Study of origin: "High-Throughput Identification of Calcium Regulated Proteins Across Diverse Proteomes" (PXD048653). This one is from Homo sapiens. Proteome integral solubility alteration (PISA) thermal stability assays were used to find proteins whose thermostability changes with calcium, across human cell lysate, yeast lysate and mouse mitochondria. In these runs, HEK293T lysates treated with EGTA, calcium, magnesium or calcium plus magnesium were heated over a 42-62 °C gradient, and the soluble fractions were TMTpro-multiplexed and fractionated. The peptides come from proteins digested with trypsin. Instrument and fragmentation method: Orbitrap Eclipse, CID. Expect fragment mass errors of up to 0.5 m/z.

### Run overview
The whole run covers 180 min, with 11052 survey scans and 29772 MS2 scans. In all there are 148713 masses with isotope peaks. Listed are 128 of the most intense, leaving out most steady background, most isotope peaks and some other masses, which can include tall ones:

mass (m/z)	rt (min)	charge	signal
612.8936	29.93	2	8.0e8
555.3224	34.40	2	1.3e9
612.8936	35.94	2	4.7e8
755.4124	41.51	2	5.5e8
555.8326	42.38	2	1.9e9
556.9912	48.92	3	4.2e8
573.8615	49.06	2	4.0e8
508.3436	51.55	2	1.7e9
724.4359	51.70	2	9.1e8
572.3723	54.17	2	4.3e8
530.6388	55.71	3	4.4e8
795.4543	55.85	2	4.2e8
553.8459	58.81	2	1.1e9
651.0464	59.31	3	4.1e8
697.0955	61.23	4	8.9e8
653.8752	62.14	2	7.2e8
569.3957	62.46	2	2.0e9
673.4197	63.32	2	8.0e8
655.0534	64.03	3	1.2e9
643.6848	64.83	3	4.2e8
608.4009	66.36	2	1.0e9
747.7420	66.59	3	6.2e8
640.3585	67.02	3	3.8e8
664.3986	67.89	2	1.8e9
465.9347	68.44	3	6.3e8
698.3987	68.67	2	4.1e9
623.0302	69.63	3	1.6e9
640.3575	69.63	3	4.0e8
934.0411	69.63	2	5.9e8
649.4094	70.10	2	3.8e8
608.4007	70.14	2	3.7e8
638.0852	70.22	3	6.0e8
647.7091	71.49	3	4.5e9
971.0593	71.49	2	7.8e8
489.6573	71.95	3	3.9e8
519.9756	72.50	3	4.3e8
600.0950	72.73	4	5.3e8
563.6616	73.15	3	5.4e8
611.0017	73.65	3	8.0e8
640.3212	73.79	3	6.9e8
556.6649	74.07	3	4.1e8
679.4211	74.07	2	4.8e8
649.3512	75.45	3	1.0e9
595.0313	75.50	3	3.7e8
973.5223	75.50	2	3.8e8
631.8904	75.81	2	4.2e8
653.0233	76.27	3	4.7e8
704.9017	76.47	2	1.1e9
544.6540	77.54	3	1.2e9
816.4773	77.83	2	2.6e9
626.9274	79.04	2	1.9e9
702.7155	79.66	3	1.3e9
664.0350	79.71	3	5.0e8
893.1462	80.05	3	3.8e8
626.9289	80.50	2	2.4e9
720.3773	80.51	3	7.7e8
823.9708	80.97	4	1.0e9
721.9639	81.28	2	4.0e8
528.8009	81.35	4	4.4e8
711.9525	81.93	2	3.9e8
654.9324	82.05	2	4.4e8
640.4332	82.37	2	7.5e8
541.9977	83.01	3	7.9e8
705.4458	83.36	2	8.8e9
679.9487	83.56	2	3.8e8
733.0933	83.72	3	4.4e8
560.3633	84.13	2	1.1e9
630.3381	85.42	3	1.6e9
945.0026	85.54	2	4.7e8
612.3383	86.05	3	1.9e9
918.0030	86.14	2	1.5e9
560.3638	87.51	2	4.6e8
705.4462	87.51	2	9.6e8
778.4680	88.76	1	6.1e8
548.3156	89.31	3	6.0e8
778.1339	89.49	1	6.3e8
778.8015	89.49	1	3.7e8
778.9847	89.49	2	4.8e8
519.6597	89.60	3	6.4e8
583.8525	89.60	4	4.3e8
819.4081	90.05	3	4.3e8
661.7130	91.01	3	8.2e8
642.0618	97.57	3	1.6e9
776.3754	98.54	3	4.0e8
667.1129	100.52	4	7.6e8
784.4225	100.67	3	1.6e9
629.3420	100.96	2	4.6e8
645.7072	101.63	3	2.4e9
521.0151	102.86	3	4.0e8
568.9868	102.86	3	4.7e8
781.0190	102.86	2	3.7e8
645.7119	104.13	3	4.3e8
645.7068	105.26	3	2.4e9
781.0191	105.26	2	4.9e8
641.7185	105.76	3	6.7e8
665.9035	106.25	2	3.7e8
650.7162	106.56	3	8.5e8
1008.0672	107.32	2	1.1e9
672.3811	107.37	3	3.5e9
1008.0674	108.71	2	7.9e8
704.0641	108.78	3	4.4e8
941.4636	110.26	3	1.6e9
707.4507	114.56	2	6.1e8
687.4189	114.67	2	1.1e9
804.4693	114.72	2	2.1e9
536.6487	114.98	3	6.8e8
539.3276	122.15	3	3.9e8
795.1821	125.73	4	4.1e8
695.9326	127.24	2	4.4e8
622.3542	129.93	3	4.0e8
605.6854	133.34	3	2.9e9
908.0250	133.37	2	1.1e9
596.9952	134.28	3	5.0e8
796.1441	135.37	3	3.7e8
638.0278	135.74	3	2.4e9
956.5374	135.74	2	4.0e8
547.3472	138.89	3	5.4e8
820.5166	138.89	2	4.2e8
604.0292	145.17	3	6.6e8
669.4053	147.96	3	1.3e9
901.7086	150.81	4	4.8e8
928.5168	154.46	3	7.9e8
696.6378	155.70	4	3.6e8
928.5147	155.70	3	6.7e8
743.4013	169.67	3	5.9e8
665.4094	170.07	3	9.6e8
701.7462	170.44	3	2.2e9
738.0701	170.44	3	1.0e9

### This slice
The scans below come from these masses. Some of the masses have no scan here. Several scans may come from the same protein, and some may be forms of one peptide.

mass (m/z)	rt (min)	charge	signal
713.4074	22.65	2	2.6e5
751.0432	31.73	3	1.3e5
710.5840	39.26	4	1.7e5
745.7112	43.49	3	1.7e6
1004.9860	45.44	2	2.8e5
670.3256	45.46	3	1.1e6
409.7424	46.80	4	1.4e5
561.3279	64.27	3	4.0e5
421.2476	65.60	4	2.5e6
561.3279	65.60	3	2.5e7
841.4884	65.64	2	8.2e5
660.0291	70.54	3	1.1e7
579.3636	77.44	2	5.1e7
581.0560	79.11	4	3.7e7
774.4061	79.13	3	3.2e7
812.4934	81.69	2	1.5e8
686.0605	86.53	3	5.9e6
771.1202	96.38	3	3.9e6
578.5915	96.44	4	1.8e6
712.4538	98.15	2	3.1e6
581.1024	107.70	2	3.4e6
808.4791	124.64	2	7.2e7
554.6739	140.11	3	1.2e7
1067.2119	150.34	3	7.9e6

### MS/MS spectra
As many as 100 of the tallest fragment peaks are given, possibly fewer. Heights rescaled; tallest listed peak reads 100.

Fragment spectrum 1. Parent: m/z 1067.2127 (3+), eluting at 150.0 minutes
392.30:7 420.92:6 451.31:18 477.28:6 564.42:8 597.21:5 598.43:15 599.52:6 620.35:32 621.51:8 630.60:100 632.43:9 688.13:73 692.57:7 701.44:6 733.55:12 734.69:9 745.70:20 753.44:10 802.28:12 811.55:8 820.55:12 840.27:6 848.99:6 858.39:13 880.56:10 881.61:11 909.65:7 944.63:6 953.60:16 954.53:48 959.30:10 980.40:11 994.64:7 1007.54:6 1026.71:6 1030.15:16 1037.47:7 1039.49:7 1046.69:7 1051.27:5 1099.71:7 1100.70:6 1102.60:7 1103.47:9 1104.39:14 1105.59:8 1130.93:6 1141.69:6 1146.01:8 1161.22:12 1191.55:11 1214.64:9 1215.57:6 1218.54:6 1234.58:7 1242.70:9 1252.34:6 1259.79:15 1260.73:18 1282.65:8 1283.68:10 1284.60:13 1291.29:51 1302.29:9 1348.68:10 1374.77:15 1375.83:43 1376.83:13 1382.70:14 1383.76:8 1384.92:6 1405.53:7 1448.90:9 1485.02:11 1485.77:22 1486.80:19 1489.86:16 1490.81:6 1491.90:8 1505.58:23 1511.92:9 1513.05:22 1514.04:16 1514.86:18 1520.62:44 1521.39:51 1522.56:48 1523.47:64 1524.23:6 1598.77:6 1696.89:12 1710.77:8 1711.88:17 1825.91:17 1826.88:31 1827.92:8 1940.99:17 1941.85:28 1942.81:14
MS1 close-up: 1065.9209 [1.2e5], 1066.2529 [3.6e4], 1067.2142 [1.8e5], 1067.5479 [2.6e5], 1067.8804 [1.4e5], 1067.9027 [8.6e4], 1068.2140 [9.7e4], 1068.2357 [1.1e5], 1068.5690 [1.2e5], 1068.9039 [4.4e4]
Ranking:
1) (+304.21)-SLDLFNC(+57.02)EVTNLN(+0.98)DYRENVFK(+304.21) [probable, 95%]
Ions assigned: y7++ = 630.60; y8++ = 688.13; b3+ = 620.35; y1+ = 451.31; b14+ = 1940.99; b13+ = 1825.91; y9+ = 1489.86; y2+ = 598.43; y7+ = 1259.79; y8+ = 1374.77; b9+ = 1382.70; b10-H2O++ or b4+ = 733.55; y10++ = 802.28; y13++ = 959.30; b5+ = 880.56; b8+ = 1283.68; y15++ = 1103.47; y7-NH3+ = 1242.70; b3+ isotope = 621.51; b12+ = 1710.77; y4+ = 811.55; b9+ isotope = 1383.76; y12++ = 909.65; b6+ = 994.64; y17++ = 1234.58; b1+ = 392.30; a2+ = 477.28; y9+ isotope = 1490.81; y2+ isotope = 599.52; b18++ = 1252.34

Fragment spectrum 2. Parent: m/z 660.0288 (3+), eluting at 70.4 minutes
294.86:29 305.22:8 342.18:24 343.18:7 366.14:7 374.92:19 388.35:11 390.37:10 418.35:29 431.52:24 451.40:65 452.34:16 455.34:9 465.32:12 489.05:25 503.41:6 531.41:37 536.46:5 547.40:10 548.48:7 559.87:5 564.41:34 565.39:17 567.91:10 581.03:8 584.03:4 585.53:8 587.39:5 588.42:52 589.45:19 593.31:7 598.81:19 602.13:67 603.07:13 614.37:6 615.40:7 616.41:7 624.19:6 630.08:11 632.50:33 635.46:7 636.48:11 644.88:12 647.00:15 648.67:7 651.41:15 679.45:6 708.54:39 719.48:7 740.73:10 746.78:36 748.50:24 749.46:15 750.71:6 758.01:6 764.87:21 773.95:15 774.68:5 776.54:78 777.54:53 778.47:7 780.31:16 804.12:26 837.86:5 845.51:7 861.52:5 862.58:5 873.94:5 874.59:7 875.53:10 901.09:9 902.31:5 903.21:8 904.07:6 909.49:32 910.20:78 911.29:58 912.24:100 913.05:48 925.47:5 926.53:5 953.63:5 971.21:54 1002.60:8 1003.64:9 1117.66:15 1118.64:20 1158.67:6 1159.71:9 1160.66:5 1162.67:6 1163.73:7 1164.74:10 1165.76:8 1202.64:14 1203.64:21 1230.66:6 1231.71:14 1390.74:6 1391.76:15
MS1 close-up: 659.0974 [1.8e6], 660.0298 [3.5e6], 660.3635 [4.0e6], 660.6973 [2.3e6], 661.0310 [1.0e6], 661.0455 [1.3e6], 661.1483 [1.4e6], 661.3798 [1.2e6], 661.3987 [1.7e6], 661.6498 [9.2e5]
Ranking:
1) (+304.21)-C(+57.02)VVLPEDLC(+57.02)HK(+304.21) [confident, 99%]
Ions assigned: b4+ = 776.54; y7++ = 602.13; y1+ = 451.40; y2+ = 588.42; b2+ = 564.41; y2++ = 294.86; y5++ = 489.05; y3+ = 748.50; y4++ = 431.52; b10++ = 764.87; y2+ isotope = 589.45; y3++ = 374.92; y1+ isotope = 452.34; b7+ = 1117.66; y7+ = 1202.64; b1+ = 465.32; b6+ = 1002.60; a3+ = 635.46; b9+ = 1390.74; b8+ = 1230.66; a2+ = 536.46; y4+ = 861.52

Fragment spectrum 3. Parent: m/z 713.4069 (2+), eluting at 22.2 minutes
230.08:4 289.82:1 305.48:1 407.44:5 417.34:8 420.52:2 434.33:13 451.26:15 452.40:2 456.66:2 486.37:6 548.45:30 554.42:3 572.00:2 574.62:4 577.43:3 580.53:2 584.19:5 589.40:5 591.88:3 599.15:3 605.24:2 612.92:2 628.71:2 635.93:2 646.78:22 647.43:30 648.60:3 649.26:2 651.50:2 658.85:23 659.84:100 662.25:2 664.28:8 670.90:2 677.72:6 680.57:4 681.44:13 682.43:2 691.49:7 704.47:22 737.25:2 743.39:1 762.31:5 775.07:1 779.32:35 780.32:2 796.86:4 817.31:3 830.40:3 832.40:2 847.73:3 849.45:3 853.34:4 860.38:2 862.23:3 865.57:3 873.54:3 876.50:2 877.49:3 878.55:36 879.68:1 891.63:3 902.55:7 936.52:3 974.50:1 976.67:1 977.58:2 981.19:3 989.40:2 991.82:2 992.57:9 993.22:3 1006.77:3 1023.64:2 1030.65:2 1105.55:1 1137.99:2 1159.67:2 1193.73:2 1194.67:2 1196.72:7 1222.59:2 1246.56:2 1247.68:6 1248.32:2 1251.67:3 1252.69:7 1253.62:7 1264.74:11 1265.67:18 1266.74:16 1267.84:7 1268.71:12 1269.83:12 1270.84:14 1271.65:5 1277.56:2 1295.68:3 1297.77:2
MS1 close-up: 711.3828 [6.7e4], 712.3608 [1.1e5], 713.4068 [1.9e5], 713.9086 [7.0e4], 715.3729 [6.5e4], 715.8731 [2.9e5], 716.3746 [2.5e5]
Ranking:
1) (+304.21)-ETEDVPK(+304.21) [confident, 99%]
Ions assigned: b5+ = 878.55; b4+ = 779.32; y3+ = 647.43; y2+ = 548.45; precursor-H2O++ = 704.47; y1+ = 451.26; b1+ = 434.33; y6+ = 992.57; b3+ = 664.28; y3+ isotope = 648.60; y5-H2O+ = 873.54; y5+ = 891.63; y1+ isotope = 452.40; b4+ isotope = 780.32; b5+ isotope = 879.68

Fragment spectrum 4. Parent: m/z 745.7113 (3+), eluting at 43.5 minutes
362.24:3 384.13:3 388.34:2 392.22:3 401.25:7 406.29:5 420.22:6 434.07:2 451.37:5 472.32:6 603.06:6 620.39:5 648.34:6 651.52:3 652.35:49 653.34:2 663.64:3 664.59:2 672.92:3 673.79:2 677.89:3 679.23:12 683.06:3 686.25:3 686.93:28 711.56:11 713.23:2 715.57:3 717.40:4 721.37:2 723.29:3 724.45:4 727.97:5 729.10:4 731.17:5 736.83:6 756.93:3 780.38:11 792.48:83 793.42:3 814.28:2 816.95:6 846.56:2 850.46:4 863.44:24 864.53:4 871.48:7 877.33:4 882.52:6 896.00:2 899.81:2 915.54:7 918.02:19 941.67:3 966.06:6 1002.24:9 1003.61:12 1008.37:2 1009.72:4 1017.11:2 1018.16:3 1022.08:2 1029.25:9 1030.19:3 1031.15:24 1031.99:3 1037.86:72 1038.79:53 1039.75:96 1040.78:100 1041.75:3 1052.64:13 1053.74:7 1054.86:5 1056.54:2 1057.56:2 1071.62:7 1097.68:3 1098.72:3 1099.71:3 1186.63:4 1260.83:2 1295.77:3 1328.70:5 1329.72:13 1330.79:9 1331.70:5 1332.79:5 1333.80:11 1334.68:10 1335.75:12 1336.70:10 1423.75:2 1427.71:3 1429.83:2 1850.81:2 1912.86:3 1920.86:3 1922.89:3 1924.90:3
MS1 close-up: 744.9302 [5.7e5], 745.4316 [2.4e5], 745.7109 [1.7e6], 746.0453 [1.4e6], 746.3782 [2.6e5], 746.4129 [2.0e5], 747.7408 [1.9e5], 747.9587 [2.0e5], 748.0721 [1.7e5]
Ranking:
1) (+304.21)-TMDAGC(+57.02)K(+304.21)PYMAPER [confident, 99%]
Ions assigned: y11++ = 792.48; b3+ = 652.35; b7++ = 686.93; b13++ = 1031.15; y7+ = 863.44; b11++ = 918.02; b5+ = 780.38; y13++ = 915.54; y3+ = 401.25; b10++ = 882.52; y4+ = 472.32; y8++ = 648.34; b9++ = 816.95; b1+ = 406.29; y7+ isotope = 864.53; b4+ = 723.29; y10++ = 756.93; y8+ = 1295.77; b3+ isotope = 653.34

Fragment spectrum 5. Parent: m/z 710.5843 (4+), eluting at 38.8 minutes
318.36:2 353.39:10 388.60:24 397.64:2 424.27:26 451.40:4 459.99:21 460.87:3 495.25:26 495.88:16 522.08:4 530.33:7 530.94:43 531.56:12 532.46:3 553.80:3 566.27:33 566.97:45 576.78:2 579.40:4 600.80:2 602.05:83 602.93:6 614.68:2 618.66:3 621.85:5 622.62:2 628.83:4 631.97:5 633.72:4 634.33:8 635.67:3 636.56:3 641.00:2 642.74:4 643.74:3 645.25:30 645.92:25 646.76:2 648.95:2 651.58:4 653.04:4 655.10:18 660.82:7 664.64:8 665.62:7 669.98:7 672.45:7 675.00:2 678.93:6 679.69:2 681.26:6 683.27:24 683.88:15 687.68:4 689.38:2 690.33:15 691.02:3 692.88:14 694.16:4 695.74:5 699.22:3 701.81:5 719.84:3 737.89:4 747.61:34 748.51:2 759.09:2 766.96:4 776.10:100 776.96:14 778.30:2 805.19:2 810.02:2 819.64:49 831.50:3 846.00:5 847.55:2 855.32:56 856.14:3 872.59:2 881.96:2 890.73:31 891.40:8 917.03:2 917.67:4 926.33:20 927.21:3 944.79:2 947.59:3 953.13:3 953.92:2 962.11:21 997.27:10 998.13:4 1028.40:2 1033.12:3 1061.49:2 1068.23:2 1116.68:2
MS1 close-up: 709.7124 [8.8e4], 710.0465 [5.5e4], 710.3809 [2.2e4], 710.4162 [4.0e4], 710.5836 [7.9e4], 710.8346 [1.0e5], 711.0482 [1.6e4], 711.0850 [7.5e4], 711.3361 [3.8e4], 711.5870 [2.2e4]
Ranking:
1) (+304.21)-GGGSAAAAAAAAASGGAGSDNSVEHSDYR [probable, 90%]
Ions assigned: y15++ = 776.10; b13++ = 602.05; y17++ = 855.32; y16++ = 819.64; b11++ = 530.94; y14++ = 747.61; b12++ = 566.27; y18++ = 890.73; b14++ = 645.25; b10++ = 495.25; b8++ = 424.27; b9++ = 459.99; y19++ = 926.33; y11++ = 655.10; b6++ = 353.39; y21++ = 997.27; b5+ = 634.33; b8+ = 847.55

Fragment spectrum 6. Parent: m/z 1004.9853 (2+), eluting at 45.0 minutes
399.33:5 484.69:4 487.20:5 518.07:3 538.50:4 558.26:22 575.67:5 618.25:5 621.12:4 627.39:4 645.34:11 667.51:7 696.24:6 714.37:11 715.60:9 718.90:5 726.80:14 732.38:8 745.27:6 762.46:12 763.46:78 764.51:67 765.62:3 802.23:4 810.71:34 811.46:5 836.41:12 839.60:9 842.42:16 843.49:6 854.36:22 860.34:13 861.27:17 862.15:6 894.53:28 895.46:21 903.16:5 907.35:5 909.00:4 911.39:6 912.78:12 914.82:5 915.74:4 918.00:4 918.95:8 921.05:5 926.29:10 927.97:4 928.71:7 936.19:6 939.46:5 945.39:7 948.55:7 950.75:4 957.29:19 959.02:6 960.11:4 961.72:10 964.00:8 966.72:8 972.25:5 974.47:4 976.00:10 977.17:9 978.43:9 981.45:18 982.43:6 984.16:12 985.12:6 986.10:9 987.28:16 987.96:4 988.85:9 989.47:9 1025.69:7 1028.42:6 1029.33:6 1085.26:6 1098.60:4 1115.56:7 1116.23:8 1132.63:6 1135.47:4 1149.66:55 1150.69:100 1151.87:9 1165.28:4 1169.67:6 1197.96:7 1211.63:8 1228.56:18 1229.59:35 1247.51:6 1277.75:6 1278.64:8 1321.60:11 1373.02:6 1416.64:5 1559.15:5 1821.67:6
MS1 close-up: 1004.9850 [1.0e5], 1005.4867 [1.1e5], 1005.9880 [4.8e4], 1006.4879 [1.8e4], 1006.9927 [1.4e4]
Ranking:
1) (+42.01)-MESPASSQPASMPQSK(+304.21) [confident, 99%]
Ions assigned: y4+ = 763.46; y8+ = 1149.66; y13++ = 810.71; y5+ = 894.53; b5+ = 558.26; y5+ isotope = 895.46; b9+ = 957.29; b12-H2O+ = 1228.56; y6+ = 981.45; b8-H2O+ = 842.42; b8+ = 860.34; b6+ = 645.34; b7-H2O+ = 714.37; y15++ = 918.95; b7+ = 732.38; b11+ = 1115.56; b10+ = 1028.42; y8-NH3+ = 1132.63; y9+ = 1277.75; b8-H2O+ isotope = 843.49; y6+ isotope = 982.43; b4+ = 487.20; b9-H2O+ = 939.46; y2+ = 538.50; b6-H2O+ = 627.39

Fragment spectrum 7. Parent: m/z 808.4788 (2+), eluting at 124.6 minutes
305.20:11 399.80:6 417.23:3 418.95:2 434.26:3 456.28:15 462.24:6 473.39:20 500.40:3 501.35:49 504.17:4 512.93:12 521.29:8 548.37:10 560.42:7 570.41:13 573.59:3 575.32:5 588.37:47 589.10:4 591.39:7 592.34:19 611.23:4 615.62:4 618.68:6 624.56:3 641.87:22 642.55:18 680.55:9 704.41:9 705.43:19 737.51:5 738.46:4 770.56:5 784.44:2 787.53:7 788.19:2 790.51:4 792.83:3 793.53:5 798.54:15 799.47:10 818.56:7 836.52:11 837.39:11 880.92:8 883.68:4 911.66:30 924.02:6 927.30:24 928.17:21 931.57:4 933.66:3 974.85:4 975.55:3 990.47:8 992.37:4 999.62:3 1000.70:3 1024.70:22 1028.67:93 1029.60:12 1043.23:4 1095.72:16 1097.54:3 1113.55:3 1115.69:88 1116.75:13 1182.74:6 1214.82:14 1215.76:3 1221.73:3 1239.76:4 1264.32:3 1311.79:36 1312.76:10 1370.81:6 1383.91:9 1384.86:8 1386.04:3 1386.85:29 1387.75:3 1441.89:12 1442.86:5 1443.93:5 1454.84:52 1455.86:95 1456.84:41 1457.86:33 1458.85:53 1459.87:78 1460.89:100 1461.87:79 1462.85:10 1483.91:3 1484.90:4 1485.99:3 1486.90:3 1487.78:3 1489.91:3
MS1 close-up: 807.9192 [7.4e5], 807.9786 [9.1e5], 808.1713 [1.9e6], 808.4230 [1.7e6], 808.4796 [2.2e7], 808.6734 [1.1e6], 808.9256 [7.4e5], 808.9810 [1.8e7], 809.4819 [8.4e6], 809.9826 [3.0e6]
Ranking: not identified

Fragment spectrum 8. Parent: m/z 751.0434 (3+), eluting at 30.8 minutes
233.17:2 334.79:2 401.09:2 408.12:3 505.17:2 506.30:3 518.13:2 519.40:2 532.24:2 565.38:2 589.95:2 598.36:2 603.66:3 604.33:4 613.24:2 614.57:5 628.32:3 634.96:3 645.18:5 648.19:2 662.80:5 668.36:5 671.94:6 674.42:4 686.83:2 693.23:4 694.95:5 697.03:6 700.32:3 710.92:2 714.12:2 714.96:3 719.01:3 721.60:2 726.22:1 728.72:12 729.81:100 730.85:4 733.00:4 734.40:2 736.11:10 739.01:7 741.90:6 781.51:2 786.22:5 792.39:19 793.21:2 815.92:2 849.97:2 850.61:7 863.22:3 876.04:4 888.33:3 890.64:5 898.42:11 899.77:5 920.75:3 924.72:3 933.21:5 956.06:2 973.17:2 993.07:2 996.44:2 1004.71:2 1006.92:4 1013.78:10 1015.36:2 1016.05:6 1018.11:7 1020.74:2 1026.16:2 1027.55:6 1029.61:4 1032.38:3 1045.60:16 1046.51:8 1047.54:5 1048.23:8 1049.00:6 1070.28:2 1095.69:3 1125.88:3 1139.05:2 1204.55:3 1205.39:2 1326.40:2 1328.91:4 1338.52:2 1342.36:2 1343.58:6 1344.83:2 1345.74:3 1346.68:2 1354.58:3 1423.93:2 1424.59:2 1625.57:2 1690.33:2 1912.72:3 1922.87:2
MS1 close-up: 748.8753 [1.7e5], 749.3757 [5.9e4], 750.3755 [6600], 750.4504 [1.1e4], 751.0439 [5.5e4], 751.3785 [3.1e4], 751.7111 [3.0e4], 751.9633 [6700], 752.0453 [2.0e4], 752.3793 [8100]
Against scan 4, the neutral mass is about 16.00 Da heavier. The peaks in common include scan 4's y3+ and y11++. Shifted by that mass, divided by the ion's charge: scan 4's b3+ to 668.36, b7++ to 694.95, b10++ to 890.64.
Ranking:
1) (+304.21)-TM(+15.99)DAGC(+57.02)K(+304.21)PYMAPER [probable, 90%]
Ions assigned: y11++ = 792.39; y9++ = 728.72; b7++ = 694.95; b3+ = 668.36; b10++ = 890.64; y12++ = 849.97; y3+ = 401.09

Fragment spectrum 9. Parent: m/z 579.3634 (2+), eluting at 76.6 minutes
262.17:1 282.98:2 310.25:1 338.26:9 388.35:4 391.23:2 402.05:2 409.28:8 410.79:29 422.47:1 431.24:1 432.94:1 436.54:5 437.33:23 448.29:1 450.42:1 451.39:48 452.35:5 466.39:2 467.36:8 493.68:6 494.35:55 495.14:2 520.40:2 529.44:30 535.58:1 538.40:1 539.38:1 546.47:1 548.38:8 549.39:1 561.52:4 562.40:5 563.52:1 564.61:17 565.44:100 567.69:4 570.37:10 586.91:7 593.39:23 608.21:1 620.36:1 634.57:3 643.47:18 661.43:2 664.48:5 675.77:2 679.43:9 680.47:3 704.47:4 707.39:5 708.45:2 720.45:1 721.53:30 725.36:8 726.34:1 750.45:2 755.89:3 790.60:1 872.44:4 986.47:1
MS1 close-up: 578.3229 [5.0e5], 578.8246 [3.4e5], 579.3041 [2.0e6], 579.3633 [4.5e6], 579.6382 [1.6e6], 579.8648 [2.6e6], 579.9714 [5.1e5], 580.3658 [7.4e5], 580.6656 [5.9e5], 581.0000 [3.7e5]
Ranking: no peptide assigned

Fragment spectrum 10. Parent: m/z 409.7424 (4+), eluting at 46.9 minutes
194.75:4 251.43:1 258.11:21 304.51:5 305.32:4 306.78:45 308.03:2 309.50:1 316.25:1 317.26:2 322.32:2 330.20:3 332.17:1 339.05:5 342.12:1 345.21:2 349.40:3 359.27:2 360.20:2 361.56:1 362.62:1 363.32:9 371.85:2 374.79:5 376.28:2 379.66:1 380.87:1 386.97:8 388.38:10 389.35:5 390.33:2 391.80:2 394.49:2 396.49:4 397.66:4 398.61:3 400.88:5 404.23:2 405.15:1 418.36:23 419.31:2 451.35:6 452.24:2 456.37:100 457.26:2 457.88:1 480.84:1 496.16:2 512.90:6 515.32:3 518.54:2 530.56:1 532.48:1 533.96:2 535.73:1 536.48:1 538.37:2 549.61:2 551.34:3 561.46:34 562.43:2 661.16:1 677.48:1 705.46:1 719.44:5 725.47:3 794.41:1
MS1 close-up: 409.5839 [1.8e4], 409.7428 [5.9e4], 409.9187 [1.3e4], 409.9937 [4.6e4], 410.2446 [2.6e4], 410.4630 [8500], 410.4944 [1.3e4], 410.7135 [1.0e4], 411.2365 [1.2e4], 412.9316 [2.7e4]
Ranking:
1) (+304.21)-LPPLPPREDAAR [confident, 99%]
Ions assigned: y8++ = 456.37; b3++ = 306.78; y10++ or y5+ = 561.46; b1+ = 418.36; b2++ = 258.11; b4++ = 363.32; y9++ = 512.90; b2+ = 515.32; b4+ = 725.47; y3+ = 317.26; b1+ isotope = 419.31

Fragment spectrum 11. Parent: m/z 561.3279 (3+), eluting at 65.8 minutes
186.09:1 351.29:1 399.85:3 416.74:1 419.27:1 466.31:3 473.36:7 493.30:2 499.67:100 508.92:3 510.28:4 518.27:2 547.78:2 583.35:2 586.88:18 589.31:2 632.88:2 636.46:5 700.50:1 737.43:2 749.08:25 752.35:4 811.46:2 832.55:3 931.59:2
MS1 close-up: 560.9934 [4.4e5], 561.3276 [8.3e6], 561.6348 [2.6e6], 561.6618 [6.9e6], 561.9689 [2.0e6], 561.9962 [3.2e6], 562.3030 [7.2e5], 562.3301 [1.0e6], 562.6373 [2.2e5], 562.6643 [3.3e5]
Ranking:
1) ANPQVGVAFPHIK(+304.21) [confident, 99%]
Ions assigned: y11+++ = 499.67; y11++ = 749.08; y8++ = 586.88; y5++ = 473.36; y9++ = 636.46; b5+ = 510.28; y6++ = 508.92; y4++ = 399.85; b8+ = 737.43; b2+ = 186.09

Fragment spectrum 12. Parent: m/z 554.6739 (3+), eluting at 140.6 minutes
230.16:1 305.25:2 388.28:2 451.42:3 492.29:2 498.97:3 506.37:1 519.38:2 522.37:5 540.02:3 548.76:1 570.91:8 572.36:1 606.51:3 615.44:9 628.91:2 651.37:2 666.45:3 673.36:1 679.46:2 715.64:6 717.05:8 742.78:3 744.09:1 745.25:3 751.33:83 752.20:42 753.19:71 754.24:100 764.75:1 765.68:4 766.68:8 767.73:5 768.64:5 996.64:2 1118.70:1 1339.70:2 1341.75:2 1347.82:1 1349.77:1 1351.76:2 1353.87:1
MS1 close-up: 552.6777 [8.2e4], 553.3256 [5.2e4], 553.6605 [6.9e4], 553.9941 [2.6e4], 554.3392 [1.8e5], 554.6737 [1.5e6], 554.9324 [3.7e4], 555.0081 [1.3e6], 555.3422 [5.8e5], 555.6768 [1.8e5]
Ranking:
1) (+304.21)-TLFPLIEAK(+304.21), carrying a sodium ion in place of a proton (+21.982 Da) at an undetermined site [possible, 40%]
Ions assigned: b7++ = 570.91; y2+ = 522.37; y1+ = 451.42; b8++ = 606.51; y6++ = 498.97; b3+ = 666.45; y6+ = 996.64; y8++ = 628.91; b2+ = 519.38

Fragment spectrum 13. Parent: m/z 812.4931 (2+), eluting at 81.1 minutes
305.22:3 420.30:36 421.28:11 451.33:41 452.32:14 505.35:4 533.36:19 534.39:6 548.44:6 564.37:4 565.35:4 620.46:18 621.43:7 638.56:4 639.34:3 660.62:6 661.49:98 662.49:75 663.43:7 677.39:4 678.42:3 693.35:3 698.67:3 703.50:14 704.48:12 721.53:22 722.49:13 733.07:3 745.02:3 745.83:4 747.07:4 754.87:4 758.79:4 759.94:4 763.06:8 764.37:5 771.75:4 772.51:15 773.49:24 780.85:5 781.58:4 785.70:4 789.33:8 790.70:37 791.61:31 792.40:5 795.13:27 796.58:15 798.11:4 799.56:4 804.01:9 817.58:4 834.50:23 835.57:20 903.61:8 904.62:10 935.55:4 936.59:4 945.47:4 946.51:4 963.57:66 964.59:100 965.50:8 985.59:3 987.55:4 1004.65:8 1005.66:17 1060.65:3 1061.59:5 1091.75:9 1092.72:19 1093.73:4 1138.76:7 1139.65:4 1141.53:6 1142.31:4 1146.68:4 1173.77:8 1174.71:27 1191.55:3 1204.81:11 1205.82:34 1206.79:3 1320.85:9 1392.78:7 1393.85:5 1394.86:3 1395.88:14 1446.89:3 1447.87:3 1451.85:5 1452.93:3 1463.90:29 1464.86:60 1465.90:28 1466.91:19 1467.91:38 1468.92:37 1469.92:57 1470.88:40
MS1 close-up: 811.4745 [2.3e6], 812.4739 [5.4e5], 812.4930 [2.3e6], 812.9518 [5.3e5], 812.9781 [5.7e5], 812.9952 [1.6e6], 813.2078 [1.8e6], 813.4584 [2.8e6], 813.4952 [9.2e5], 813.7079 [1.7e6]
Ranking:
1) (+304.21)-DLSTIEPLK(+304.21) [possible, 50%]
2) (+304.21)-DISTLEPLK(+304.21) [possible, 50%]
Ions assigned under the best match: y3+ = 661.49; b6+ = 963.57; y1+ = 451.33; y4+ = 790.70; b1+ = 420.30; y4-NH3+ = 773.49; b5+ = 834.50; b4+ = 721.53; b2+ = 533.36; b3+ = 620.46; y4-H2O+ = 772.51; y1+ isotope = 452.32; b4-H2O+ = 703.50; b4+ isotope = 722.49; y8+ = 1204.81; b1+ isotope = 421.28; y7+ = 1091.75; y6+ = 1004.65; b8+ = 1173.77; y5+ = 903.61; b3+ isotope = 621.43; b2+ isotope = 534.39; y6-NH3+ = 987.55; b6-H2O+ = 945.47; y2+ = 564.37; a2+ = 505.35; a6+ = 935.55; b7+ = 1060.65

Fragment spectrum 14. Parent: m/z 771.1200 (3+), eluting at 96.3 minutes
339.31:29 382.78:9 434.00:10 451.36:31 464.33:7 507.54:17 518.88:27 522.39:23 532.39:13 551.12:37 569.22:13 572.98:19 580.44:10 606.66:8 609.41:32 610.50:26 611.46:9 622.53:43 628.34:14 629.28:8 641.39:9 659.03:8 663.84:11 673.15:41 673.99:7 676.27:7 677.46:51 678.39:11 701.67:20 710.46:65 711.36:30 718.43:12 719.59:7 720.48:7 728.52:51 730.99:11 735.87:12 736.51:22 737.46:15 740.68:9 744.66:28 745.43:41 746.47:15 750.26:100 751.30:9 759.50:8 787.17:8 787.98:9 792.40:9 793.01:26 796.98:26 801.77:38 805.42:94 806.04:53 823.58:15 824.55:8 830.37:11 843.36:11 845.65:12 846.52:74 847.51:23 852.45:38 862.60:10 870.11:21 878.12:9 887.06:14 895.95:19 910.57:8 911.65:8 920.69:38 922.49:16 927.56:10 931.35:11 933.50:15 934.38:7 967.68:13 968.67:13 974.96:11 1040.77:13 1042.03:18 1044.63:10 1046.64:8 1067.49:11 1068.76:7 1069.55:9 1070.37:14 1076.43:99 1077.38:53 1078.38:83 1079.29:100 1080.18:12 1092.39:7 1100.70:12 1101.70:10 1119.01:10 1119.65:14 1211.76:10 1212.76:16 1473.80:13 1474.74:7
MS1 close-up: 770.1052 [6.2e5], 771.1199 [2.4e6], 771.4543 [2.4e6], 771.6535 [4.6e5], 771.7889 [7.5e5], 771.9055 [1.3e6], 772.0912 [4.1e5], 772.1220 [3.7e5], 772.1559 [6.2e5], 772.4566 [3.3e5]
Ranking:
1) (+304.21)-K(+304.21)EFSPFGSITSAK(+304.21) [confident, 99%]
Ions assigned: y4+ = 710.46; b6++ = 673.15; b9++ = 801.77; b10++ = 852.45; b4++ = 551.12; y3+ = 609.41; y1+ = 451.36; y4+ isotope = 711.36; y2+ = 522.39; b7++ = 701.67; b3++ = 507.54; y5+ = 823.58; y7+ = 967.68; b4+ = 1100.70; b12++ = 931.35; y9+ = 1211.76; b2++ = 434.00; y12++ = 787.98; y9++ = 606.66; y5+ isotope = 824.55; y6+ = 910.57

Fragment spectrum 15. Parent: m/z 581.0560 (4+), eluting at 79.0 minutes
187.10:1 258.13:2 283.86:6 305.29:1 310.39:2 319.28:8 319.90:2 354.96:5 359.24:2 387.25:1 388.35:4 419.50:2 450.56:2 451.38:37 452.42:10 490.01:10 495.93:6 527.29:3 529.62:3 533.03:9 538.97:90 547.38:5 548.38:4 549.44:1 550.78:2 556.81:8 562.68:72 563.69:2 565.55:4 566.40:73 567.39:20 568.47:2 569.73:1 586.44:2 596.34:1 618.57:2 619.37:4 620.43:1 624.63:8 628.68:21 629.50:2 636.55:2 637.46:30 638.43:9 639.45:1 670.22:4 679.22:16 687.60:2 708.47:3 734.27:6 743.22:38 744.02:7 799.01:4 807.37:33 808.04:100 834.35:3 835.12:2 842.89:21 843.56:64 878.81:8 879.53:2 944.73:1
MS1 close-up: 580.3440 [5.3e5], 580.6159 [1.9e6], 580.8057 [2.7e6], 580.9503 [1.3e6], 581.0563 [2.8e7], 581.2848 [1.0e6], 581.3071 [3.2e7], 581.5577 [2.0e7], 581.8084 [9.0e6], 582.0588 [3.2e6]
Ranking:
1) (+304.21)-GYAFVHFETQEAADK(+304.21) [confident, 99%]
Ions assigned: y2+ = 566.40; b10++ = 743.22; y1+ = 451.38; b11++ = 807.37; y3+ = 637.46; b12++ = 842.89; b8++ = 628.68; y2+ isotope = 567.39; b9++ = 679.22; y1+ isotope = 452.42; y3+ isotope = 638.43; y3++ = 319.28; y2++ = 283.86; y4++ = 354.96; y4+ = 708.47; b3+ = 596.34

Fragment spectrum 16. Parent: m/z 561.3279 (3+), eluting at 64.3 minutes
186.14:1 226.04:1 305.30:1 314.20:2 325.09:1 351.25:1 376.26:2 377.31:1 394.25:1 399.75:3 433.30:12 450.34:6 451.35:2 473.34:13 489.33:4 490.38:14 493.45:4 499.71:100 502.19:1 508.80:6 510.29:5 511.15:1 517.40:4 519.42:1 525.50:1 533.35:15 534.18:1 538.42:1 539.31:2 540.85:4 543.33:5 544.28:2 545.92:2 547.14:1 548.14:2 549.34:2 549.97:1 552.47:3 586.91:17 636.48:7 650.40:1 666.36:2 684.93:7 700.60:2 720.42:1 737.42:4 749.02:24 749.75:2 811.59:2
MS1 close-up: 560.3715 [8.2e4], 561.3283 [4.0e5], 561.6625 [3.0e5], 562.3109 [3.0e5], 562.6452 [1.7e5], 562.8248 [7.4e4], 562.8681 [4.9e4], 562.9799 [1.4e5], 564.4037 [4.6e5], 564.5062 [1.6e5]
Same precursor as scan 11, but 2 min earlier. Shared peaks include that scan's b8+, y4++, y5++, y6++, y8++, y9++, y11++ and y11+++.
Ranking:
1) ANPQVGVAFPHIK(+304.21) [confident, 99%]
Ions assigned: y11+++ = 499.71; y11++ = 749.02; y8++ = 586.91; y5++ = 473.34; y1-H2O+ = 433.30; y9++ = 636.48; y6++ = 508.80; b5+ = 510.29; b8+ = 737.42; y4++ = 399.75; b7+ = 666.36; b5+ isotope = 511.15

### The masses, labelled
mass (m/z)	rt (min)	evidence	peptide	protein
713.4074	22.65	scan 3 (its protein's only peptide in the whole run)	(+304.21)-ETEDVPK(+304.21)	RNMT (rests on one peptide)
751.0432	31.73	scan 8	(+304.21)-TM(+15.99)DAGC(+57.02)K(+304.21)PYMAPER	MAP2K3
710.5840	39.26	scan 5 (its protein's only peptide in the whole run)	(+304.21)-GGGSAAAAAAAAASGGAGSDNSVEHSDYR	PBX1 (rests on one peptide)
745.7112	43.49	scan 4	(+304.21)-TMDAGC(+57.02)K(+304.21)PYMAPER	MAP2K3
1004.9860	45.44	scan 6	(+42.01)-MESPASSQPASMPQSK(+304.21)	MAP2K3
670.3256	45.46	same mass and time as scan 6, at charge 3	(+42.01)-MESPASSQPASMPQSK(+304.21)	MAP2K3
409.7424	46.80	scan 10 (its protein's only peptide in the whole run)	(+304.21)-LPPLPPREDAAR	CREG1 (rests on one peptide)
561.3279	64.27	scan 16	ANPQVGVAFPHIK(+304.21)	XRCC5
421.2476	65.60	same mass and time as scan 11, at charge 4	ANPQVGVAFPHIK(+304.21)	XRCC5
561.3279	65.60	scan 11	ANPQVGVAFPHIK(+304.21)	XRCC5
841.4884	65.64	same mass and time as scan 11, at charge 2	ANPQVGVAFPHIK(+304.21)	XRCC5
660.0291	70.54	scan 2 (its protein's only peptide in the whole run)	(+304.21)-C(+57.02)VVLPEDLC(+57.02)HK(+304.21)	STAMBPL1 (rests on one peptide)
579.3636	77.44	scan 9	unassigned	-
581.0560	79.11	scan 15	(+304.21)-GYAFVHFETQEAADK(+304.21)	PABPC4
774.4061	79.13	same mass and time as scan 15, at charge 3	(+304.21)-GYAFVHFETQEAADK(+304.21)	PABPC4
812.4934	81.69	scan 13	(+304.21)-DLSTIEPLK(+304.21) (I or L uncertain)	ANP32A (or a close relative)
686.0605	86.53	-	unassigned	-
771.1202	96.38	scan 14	(+304.21)-K(+304.21)EFSPFGSITSAK(+304.21)	PABPC4
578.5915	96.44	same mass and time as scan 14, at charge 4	(+304.21)-K(+304.21)EFSPFGSITSAK(+304.21)	PABPC4
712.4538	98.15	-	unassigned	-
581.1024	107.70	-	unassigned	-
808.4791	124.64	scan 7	unassigned	-
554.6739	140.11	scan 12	(+304.21)-TLFPLIEAK(+304.21) and a sodium ion in place of a proton (+21.982 Da), position not fixed by the fragments (only a guess)	XRCC5, if the peptide is right
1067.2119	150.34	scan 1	(+304.21)-SLDLFNC(+57.02)EVTNLN(+0.98)DYRENVFK(+304.21)	ANP32A

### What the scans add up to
- Scans 1 and 13: 2 peptides of Acidic leucine-rich nuclear phosphoprotein 32 family member A (ANP32A, P39687). These scans cover residues 102-110 and 117-137 of its 249 residues. 1 of the peptides could also come from a close relative.
- Scans 4, 6 and 8: 2 peptides of Dual specificity mitogen-activated protein kinase kinase 3 (MAP2K3, P46734). These scans cover residues 1-16 and 222-235 of its 347 residues.
- Scans 14 and 15: 2 peptides of Polyadenylate-binding protein 4 (PABPC4, Q13310). These scans cover residues 139-153 and 312-324 of its 644 residues.